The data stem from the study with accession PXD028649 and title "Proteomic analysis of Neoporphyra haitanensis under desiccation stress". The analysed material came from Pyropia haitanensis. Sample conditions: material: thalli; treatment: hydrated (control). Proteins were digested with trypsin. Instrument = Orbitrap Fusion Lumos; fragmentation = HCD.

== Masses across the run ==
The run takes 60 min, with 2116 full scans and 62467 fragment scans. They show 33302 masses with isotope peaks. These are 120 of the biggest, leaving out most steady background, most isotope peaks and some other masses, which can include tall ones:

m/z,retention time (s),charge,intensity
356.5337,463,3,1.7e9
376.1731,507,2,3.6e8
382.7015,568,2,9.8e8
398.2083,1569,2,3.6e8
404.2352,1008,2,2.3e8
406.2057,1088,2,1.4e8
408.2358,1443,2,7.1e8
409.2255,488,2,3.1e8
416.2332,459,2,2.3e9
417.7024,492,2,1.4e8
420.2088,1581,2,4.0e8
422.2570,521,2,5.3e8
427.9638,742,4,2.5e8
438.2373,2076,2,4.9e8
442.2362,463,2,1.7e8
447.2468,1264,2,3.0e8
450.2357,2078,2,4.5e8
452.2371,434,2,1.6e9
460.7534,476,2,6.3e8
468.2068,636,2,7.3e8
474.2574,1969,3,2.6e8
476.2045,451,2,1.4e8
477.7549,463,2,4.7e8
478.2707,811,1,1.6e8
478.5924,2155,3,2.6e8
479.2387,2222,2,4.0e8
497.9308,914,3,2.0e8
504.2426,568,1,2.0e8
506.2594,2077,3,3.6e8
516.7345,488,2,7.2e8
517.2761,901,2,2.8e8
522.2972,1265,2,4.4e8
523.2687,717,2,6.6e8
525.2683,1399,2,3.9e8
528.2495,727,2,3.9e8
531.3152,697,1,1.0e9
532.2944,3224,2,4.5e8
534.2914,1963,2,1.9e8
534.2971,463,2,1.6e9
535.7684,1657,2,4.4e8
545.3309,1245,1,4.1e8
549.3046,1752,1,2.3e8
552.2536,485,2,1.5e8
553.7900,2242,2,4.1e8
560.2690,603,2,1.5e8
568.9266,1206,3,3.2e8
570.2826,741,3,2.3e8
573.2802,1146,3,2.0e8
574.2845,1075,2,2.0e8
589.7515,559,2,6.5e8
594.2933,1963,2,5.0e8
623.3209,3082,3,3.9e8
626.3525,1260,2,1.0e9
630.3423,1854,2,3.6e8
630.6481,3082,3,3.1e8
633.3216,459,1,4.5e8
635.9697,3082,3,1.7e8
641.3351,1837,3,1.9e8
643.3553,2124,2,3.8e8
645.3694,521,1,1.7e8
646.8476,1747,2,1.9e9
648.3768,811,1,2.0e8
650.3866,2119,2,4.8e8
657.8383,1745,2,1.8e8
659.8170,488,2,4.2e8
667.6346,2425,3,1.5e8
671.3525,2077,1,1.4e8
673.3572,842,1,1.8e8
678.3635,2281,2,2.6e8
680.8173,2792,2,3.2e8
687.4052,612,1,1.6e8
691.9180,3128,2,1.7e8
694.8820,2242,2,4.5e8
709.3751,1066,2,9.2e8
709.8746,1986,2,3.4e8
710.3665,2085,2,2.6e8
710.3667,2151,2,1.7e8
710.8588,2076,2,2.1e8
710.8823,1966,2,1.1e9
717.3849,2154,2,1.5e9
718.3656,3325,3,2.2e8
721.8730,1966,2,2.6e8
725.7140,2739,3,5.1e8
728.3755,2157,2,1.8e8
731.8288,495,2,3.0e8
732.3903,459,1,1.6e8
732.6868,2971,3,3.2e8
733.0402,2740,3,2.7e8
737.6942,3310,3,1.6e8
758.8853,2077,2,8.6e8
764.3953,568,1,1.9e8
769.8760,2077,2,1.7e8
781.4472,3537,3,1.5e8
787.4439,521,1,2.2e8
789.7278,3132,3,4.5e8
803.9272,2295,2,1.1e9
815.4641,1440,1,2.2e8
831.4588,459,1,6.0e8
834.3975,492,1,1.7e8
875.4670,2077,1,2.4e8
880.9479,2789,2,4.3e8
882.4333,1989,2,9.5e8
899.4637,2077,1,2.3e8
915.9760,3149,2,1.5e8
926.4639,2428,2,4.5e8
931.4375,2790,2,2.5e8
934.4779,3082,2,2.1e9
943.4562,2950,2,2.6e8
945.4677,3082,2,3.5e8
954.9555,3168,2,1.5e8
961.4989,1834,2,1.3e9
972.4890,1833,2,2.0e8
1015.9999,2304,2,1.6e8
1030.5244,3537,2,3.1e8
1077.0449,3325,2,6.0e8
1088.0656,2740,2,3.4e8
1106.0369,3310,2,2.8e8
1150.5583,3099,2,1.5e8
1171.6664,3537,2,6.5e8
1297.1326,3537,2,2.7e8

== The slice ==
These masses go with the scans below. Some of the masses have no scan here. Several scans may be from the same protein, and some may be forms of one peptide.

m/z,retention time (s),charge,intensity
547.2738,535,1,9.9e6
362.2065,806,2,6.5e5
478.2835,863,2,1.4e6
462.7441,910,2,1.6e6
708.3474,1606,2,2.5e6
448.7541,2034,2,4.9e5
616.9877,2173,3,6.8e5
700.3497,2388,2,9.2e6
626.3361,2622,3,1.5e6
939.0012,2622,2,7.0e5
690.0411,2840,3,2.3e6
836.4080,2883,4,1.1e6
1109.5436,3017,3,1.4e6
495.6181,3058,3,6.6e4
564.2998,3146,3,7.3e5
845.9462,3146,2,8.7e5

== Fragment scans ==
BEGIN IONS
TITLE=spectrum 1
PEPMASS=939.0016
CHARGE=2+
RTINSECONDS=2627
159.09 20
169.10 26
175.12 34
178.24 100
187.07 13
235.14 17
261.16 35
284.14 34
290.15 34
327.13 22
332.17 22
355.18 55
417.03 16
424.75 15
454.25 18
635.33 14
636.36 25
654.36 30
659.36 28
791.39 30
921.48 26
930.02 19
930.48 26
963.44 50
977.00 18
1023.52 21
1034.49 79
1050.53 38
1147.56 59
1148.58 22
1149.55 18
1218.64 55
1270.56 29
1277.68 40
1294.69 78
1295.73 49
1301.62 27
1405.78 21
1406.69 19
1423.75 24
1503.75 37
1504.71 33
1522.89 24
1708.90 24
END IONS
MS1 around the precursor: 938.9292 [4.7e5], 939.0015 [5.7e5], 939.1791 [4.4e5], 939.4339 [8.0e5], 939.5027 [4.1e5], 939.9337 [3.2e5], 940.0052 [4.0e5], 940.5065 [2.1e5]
Matches:
#1 APWVEPLRGPN[Deamidated]GLDLNK (50%)
Protein: Photosystem II CP43 reaction center protein (psbC, Q1XDD1, Pyropia yezoensis), if the peptide is right
Marked peaks: imm. W = 159.09, b2 = 169.10, y2 = 261.16, b3 = 355.18, b4 = 454.25, y6 = 659.36, precursor-NH3^2 = 930.48, b11 = 1218.64, y12-NH3 = 1277.68, y13 = 1423.75, b14 = 1503.75, y15 = 1708.90

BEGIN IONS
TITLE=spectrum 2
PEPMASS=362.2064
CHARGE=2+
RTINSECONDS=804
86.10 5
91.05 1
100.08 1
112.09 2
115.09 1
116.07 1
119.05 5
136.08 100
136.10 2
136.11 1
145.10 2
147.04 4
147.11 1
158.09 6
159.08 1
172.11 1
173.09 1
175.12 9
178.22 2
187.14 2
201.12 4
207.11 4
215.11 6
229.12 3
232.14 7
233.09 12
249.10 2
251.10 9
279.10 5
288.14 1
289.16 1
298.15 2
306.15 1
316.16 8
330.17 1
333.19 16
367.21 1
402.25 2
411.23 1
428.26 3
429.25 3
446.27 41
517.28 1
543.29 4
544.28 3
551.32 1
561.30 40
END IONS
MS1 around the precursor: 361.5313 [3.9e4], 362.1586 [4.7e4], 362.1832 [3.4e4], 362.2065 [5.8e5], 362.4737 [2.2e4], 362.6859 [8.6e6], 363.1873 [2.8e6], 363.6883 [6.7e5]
Matches: not identified

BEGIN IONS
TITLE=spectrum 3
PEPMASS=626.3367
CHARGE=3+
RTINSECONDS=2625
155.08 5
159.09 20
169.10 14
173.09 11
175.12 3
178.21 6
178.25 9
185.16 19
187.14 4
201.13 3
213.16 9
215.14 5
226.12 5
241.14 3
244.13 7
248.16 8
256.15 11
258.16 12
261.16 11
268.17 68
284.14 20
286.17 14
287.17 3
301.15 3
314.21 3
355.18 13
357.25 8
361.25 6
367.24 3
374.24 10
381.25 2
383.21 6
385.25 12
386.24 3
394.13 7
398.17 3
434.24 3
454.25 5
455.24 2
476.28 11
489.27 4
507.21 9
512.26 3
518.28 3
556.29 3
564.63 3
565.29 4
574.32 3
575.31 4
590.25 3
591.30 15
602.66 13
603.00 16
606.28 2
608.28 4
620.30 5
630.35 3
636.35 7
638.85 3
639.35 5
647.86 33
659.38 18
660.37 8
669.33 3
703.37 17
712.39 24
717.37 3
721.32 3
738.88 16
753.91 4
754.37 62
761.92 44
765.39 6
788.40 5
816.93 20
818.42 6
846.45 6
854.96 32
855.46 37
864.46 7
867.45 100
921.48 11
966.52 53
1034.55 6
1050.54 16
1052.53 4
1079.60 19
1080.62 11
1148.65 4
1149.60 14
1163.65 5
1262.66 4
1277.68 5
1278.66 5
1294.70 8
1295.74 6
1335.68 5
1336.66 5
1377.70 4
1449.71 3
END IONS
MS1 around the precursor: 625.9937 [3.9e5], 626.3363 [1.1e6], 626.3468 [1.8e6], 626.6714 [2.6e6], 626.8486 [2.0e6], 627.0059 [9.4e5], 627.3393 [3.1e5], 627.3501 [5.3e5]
Matches:
#1 APWVEPLRGPN[Deamidated]GLDLNK (95%)
Protein: Photosystem II CP43 reaction center protein (psbC, Q1XDD1, Pyropia yezoensis)
Marked peaks: imm. W = 159.09, b2 = 169.10, y2-NH3 = 244.13, y2 = 261.16, b3 = 355.18, y3 = 374.24, int PWV = 383.21, b4 = 454.25, y4 = 489.27, int PWVE = 512.26, b5-H2O = 565.29, y16^3 = 602.66, y16^3 iso1 = 603.00, int PLRGPN[Deamidated] = 636.35, y12-H2O^2 = 638.85, y12-NH3^2 = 639.35, y12^2 = 647.86, y6 = 659.38, y13^2 = 712.39, y14^2 = 761.92, y15-NH3^2 = 846.45, y15^2 = 854.96, y15^2 iso1 = 855.46, y12-NH3 = 1277.68

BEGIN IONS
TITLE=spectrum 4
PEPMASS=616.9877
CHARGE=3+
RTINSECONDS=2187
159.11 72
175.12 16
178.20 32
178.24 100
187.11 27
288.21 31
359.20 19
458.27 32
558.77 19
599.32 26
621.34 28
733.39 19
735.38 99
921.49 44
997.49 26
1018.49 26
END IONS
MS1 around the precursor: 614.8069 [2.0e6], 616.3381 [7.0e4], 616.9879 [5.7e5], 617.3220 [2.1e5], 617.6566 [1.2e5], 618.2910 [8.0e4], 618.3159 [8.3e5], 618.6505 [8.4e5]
Matches:
#1 SVGGVATEINSVNYVSPR (90%)
Protein: Photosystem II CP43 reaction center protein (psbC, Q1XDD1, Pyropia yezoensis)
Marked peaks: a2 = 159.11, y1 = 175.12, b2 = 187.11, y3 = 359.20, y4 = 458.27, y5 = 621.34, y6 = 735.38, y8 = 921.49, b11-H2O = 997.49, y9-NH3 = 1018.49

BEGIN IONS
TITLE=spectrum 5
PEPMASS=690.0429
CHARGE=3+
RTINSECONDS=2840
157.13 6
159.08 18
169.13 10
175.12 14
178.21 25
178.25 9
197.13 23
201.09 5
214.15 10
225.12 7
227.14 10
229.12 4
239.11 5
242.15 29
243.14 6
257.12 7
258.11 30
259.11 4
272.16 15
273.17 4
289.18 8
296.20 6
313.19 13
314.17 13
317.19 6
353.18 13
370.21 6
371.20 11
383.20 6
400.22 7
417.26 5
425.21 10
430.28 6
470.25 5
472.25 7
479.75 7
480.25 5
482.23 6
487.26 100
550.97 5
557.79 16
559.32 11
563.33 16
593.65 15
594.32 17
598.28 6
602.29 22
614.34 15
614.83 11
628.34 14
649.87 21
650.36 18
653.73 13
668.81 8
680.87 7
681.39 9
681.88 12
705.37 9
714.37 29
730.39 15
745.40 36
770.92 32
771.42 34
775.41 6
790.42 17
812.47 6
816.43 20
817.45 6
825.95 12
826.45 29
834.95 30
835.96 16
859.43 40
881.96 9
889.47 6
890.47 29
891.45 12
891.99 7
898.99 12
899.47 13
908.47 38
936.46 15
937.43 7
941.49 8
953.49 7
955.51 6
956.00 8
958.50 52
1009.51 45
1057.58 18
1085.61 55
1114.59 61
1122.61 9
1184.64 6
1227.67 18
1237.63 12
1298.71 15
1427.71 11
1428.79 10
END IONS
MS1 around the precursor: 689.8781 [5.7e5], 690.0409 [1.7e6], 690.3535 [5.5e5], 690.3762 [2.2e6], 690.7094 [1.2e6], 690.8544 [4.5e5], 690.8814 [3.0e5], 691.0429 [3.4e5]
Matches:
#1 SALQQLEALGVVEKDPTGGR (99%)
Protein: Uncharacterized protein (I4F81_004242, A0ACC3BUE2, Pyropia yezoensis)
Marked peaks: b2 = 159.08, y1 = 175.12, int EA = 201.09, int VE = 229.12, int LQ = 242.15, int QQ = 257.12, b3 = 272.16, int ALQ = 313.19, int LEA = 314.17, int LQQ = 370.21, b4 = 400.22, y9^2 = 479.75, y5 = 487.26, y11^2 = 557.79, y6 = 602.29, y12^2 = 614.34, y13^2 = 649.87, y14-H2O^2 = 705.37, y14^2 = 714.37, y7 = 730.39, y15^2 = 770.92, y15^2 iso1 = 771.42, y16-H2O^2 = 825.95, y16-NH3^2 = 826.45, y16^2 = 834.95, y8 = 859.43, b17-NH3^2 = 881.96, b17^2 = 890.47, y17^2 = 898.99, y18^2 = 955.51, y9 = 958.50, y10 = 1057.58, y11 = 1114.59, y12 = 1227.67, y13 = 1298.71
Probable co-eluting peptide: AADLTYWELAAR, charge 2, m/z 690.35; its peaks: b3 = 258.11, y5 = 559.32, y6 = 745.40, y7 = 908.47, y8 = 1009.51, y10 = 1237.63

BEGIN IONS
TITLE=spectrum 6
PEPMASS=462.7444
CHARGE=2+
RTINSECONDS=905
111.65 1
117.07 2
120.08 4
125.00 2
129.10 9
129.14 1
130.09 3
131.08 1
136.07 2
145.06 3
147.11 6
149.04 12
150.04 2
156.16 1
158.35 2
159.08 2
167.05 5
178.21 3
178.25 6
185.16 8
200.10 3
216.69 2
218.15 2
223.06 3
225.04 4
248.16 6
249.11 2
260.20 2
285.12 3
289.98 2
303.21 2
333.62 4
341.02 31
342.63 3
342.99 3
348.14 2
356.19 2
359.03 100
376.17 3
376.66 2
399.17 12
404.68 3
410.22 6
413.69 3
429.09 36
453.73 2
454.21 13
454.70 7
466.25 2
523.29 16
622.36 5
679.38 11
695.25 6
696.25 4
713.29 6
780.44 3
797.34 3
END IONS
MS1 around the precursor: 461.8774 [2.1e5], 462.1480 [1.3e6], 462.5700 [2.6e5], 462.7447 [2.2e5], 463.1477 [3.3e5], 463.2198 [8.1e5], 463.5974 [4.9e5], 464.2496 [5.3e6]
Matches:
#1 SGTGVGAFTK (99%)
Protein: Uncharacterized protein (I4F81_004242, A0ACC3BUE2, Pyropia yezoensis)
Marked peaks: a2 = 117.07, imm. F = 120.08, y1-H2O = 129.10, y1-NH3 = 130.09, b2 = 145.06, y1 = 147.11, y2 = 248.16, b4-H2O = 285.12, y9-H2O^2 = 410.22, precursor-H2O^2 = 453.73, y5 = 523.29, y6 = 622.36, y7 = 679.38

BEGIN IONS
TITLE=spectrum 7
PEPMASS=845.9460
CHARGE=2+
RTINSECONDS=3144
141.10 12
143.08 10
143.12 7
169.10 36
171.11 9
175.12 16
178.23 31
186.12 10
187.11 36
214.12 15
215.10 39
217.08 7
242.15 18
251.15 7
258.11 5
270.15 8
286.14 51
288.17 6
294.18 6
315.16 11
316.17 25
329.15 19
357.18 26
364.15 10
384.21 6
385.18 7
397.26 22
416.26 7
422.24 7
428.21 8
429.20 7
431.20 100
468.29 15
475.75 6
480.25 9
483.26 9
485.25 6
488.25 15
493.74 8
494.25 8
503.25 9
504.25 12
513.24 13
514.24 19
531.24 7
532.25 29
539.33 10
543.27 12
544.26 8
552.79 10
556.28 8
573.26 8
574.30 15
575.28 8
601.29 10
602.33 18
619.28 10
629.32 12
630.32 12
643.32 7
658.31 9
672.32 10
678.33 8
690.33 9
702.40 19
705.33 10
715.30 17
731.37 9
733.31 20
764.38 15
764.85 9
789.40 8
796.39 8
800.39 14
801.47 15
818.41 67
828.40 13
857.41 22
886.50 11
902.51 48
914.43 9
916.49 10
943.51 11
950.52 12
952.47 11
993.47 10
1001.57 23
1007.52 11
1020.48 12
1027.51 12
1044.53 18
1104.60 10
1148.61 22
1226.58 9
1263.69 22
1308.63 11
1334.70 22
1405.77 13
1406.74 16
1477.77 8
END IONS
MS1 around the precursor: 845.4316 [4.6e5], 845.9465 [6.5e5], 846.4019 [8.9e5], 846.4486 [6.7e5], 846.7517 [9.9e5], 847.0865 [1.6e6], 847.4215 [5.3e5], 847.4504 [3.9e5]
Matches:
#1 DVAAADFVTVYAAHLK (99%)
Protein: Uncharacterized protein (I4F81_004242, A0ACC3BUE2, Pyropia yezoensis)
Marked peaks: a2 = 187.11, int AAA = 214.12, b2 = 215.10, int VAA = 242.15, int AAD = 258.11, b3 = 286.14, int AAAD = 329.15, b4 = 357.18, y3 = 397.26, b5 = 428.21, y4 = 468.29, y5 = 539.33, y6 = 702.40, y7 = 801.47, y8 = 902.51, y9 = 1001.57, y11 = 1263.69, y12 = 1334.70, y13 = 1405.77

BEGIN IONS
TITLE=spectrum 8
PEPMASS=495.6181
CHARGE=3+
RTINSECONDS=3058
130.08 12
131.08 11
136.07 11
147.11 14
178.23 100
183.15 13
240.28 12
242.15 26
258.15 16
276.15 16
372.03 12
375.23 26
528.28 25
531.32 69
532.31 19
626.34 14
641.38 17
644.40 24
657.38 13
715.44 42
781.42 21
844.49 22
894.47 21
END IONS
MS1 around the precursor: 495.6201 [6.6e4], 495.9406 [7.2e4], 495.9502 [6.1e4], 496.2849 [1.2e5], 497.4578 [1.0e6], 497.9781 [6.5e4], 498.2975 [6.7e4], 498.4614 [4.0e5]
Relative to scan 5, the neutral mass is about 583.27 Da lighter. Moved by the same mass: that scan's y7 to 147.11 (y1 here), y8 to 276.15 (y2 here), y9 to 375.23 (y3 here), y11 to 531.32 (y5 here), y12 to 644.40 (y6 here).
Matches:
#1 SALQQLEALGVVEK (99%)
Protein: Uncharacterized protein (I4F81_004242, A0ACC3BUE2, Pyropia yezoensis)
Marked peaks: y1-NH3 = 130.08, a2 = 131.08, y1 = 147.11, int LQ = 242.15, y2-H2O = 258.15, y2 = 276.15, y3 = 375.23, b5 = 528.28, y5 = 531.32, b6 = 641.38, y6 = 644.40, y7 = 715.44, y8 = 844.49

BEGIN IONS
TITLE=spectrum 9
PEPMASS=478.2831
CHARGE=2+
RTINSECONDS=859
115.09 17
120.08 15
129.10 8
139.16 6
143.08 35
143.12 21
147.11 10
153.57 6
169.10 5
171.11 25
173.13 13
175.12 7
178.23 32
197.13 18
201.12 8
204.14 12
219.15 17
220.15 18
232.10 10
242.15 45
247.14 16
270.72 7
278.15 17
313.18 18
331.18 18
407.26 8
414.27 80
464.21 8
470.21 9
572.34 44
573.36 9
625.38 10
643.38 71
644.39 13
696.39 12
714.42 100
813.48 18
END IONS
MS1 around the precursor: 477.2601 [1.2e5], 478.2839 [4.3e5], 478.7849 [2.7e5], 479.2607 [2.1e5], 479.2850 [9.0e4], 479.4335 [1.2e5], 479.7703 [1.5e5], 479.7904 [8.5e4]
Matches:
#1 AAVAAGTPLGK (99%)
Protein: Uncharacterized protein (I4F81_010022, A0ACC3CC38, Pyropia yezoensis)
Marked peaks: a2 = 115.09, y1-H2O = 129.10, b2 = 143.08, int AV-CO = 143.12, y1 = 147.11, int AV = 171.11, y2 = 204.14, b3 = 242.15, b4 = 313.18, y4 = 414.27, y6 = 572.34, y7-H2O = 625.38, y7 = 643.38, y8-H2O = 696.39, y8 = 714.42, y9 = 813.48

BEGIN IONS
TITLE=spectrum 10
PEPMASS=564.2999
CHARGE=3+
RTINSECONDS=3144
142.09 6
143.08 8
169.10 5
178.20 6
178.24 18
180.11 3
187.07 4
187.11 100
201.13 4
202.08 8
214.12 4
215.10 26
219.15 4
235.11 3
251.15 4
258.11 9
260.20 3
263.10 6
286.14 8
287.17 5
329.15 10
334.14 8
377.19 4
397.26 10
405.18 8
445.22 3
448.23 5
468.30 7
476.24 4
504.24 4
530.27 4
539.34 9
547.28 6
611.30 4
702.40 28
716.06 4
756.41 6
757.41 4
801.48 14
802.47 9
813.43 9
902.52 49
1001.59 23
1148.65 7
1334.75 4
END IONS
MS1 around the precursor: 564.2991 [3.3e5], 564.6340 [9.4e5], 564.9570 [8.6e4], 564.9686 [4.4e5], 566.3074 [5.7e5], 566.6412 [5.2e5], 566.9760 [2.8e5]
The same neutral mass as scan 7, at another charge and at about the same time. The peaks in common include that scan's b3, y3, y4, y5, y6, y7, y8 and y9.
Matches:
#1 DVAAADFVTVYAAHLK (99%)
Protein: Uncharacterized protein (I4F81_004242, A0ACC3BUE2, Pyropia yezoensis)
Marked peaks: int AA = 143.08, a2 = 187.11, b2 = 215.10, int YA = 235.11, int HL = 251.15, int AAD = 258.11, y2 = 260.20, b3 = 286.14, int AAAD = 329.15, int ADF = 334.14, y3 = 397.26, int AADF = 405.18, y4 = 468.30, y5 = 539.34, y6 = 702.40, y7 = 801.48, y8 = 902.52, y9 = 1001.59, y10 = 1148.65

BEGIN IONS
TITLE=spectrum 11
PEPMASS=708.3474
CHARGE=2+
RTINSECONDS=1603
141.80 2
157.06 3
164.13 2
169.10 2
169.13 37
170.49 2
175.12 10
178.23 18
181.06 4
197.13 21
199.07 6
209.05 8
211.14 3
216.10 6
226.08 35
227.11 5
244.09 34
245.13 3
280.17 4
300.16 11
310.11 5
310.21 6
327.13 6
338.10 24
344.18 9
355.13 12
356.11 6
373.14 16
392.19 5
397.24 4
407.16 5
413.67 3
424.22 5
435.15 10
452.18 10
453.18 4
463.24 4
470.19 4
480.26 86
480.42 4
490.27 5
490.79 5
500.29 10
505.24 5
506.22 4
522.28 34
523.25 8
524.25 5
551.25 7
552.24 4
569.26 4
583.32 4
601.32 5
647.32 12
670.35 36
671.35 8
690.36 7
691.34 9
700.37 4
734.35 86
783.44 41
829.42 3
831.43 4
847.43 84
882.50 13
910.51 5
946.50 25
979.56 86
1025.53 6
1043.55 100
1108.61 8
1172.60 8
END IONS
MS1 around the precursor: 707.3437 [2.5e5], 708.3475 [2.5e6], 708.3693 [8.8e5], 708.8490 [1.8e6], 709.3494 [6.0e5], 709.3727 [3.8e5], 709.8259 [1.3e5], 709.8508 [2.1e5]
Matches:
#1 ENEPVLSM[Oxidation]RPLD (99%)
Protein: Photosystem II CP43 reaction center protein (psbC, Q1XDD1, Pyropia yezoensis)
Marked peaks: int PV-CO = 169.13, int PV = 197.13, int PL = 211.14, a2 = 216.10, b2-H2O = 226.08, b2 = 244.09, int PVL = 310.21, y3 = 344.18, b3-H2O = 355.13, b3-NH3 = 356.11, b3 = 373.14, int PVLS = 397.24, y7^2 = 424.22, b4-H2O = 452.18, b4 = 470.19, y4 = 500.29, y9^2 = 522.28, b5-H2O = 551.25, b5 = 569.26, y5-CH4SO = 583.32, y5 = 647.32, y6-CH4SO = 670.35, y6 = 734.35, y7-CH4SO = 783.44, y7-H2O = 829.42, y7 = 847.43, y8-CH4SO = 882.50, y8 = 946.50, y9-CH4SO = 979.56, y9 = 1043.55, y10 = 1172.60

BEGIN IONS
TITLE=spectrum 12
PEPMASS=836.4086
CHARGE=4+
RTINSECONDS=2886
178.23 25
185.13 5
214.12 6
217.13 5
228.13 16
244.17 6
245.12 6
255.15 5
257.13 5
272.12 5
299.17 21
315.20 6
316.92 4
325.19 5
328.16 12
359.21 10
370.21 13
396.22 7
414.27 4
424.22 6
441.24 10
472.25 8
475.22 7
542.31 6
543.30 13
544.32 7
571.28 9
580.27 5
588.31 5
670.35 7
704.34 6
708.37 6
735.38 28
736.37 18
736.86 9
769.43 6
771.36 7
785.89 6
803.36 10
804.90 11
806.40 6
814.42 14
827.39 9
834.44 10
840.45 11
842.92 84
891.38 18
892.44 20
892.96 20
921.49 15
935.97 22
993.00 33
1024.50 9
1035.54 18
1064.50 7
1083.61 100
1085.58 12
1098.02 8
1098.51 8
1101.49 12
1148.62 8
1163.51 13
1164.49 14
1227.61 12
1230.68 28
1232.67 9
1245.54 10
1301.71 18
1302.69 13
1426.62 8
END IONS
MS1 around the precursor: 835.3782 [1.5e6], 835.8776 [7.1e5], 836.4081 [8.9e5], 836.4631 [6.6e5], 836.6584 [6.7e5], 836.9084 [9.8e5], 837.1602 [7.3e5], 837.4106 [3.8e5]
Compared with scan 4, this peptide measures about 1493.66 Da heavier. Recurring here: scan 4's y3, y6 and y8.
Matches:
#1 AAEYM[Oxidation]THAPLGSLNSVGGVATEINSVNYVSPR + a sodium ion in place of a proton (+21.982 Da) (site open) (90%)
Protein: Photosystem II CP43 reaction center protein (psbC, Q1XDD1, Pyropia yezoensis)
Marked peaks: int LN = 228.13, y2-NH3 = 255.15, b3 = 272.12, y3 = 359.21, y4-NH3 = 441.24, y6 = 735.38, y13^2 = 736.37, b14^2 = 736.86, b15-H2O^2 = 771.36, y14^2 = 785.89, y15^2 = 814.42, y7 = 834.44, y16^2 = 842.92, b8 = 891.38, y17^2 = 892.44, y8 = 921.49, y18^2 = 935.97, y19^2 = 993.00, y29^3 = 1024.50, y9 = 1035.54, b22^2 = 1098.02, b10 = 1101.49, y10 = 1148.62, b12 = 1245.54

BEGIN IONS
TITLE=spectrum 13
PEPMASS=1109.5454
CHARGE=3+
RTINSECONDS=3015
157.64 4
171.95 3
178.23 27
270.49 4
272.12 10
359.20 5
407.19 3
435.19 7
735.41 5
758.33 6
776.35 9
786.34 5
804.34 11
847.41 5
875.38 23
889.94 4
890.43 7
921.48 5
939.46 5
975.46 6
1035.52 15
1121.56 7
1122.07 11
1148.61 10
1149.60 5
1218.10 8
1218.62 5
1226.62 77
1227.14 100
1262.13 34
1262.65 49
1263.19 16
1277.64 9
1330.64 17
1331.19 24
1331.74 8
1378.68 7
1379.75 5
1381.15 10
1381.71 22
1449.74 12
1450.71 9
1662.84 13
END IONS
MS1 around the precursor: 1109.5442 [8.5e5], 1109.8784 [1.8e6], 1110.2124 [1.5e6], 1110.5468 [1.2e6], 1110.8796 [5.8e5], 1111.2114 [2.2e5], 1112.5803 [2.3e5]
Matches: unidentified

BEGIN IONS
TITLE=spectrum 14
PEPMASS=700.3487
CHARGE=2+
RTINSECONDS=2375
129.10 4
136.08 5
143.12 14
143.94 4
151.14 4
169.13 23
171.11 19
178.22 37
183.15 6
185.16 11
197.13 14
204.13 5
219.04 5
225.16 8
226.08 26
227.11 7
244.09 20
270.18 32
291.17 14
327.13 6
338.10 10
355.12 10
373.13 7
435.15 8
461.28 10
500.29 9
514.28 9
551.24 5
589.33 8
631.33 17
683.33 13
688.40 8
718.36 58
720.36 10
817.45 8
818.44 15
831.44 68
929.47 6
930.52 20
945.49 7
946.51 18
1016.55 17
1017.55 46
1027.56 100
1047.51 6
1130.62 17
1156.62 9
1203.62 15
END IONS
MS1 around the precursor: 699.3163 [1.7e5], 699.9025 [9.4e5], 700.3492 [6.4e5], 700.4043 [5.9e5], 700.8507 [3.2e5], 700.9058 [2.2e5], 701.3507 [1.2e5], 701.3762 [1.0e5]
Relative to scan 11, the neutral mass is about 16.00 Da lighter. The peaks in common include scan 11's b2, b3 and y4. Moved by the same mass: that scan's y5 to 631.33, y6 to 718.36, y7 to 831.44, y8 to 930.52, y9 to 1027.56.
Matches:
#1 ENEPVLSMRPLD (99%)
Protein: Photosystem II CP43 reaction center protein (psbC, Q1XDD1, Pyropia yezoensis)
Marked peaks: int PV-CO = 169.13, int PV = 197.13, b2-H2O = 226.08, b2 = 244.09, b3-H2O = 355.12, b3 = 373.13, y4 = 500.29, y9^2 = 514.28, b5-H2O = 551.24, y5 = 631.33, y6 = 718.36, y7 = 831.44, y8 = 930.52, y9 = 1027.56, y10 = 1156.62

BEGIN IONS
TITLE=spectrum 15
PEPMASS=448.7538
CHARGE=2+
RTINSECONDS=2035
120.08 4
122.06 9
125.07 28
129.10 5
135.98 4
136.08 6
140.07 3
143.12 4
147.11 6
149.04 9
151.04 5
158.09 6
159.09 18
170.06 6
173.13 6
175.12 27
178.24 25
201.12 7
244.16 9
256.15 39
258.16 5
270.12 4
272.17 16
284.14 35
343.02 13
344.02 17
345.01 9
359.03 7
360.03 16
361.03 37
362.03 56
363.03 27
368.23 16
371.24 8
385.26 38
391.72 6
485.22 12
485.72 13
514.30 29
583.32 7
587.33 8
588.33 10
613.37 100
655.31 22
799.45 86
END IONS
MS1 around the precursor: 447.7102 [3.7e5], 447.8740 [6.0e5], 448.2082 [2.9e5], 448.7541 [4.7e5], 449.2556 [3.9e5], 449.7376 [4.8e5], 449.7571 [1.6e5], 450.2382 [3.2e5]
Matches:
#1 PWVEPLR (99%)
Protein: Photosystem II CP43 reaction center protein (psbC, Q1XDD1, Pyropia yezoensis)
Marked peaks: y1-NH3 = 158.09, imm. W = 159.09, y1 = 175.12, a2 = 256.15, b2 = 284.14, y3-NH3 = 368.23, y3 = 385.26, y6-NH3^2 = 391.72, y4 = 514.30, y5 = 613.37, y6 = 799.45

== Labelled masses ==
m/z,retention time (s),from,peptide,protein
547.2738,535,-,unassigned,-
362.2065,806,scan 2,unassigned,-
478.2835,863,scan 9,AAVAAGTPLGK,Uncharacterized protein (A0ACC3CC38)
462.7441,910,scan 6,SGTGVGAFTK,Uncharacterized protein (A0ACC3BUE2)
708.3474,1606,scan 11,ENEPVLSM[Oxidation]RPLD,psbC
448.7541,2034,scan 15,PWVEPLR,psbC
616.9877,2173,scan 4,SVGGVATEINSVNYVSPR,psbC
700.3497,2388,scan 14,ENEPVLSMRPLD,psbC
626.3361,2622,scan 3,APWVEPLRGPN[Deamidated]GLDLNK,psbC
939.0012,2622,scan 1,APWVEPLRGPN[Deamidated]GLDLNK (only a guess),"psbC, if the peptide is right"
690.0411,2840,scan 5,SALQQLEALGVVEKDPTGGR,Uncharacterized protein (A0ACC3BUE2)
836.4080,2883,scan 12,AAEYM[Oxidation]THAPLGSLNSVGGVATEINSVNYVSPR + a sodium ion in place of a proton (+21.982 Da) (site open),psbC
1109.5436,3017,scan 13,unassigned,-
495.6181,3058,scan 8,SALQQLEALGVVEK,Uncharacterized protein (A0ACC3BUE2)
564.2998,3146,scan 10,DVAAADFVTVYAAHLK,Uncharacterized protein (A0ACC3BUE2)
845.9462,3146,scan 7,DVAAADFVTVYAAHLK,Uncharacterized protein (A0ACC3BUE2)

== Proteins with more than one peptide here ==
- Scans 3, 4, 11, 12, 14 and 15: 5 peptides of Photosystem II CP43 reaction center protein (psbC, Q1XDD1, Pyropia yezoensis). These scans cover residues 378-394, 407-438 and 477-488 of its 488 residues. Scan 1 may belong here too.
- Scans 5, 6, 7, 8 and 10: 4 peptides of Uncharacterized protein (I4F81_004242, A0ACC3BUE2, Pyropia yezoensis). These scans cover residues 17-32, 77-86 and 111-130 of its 151 residues.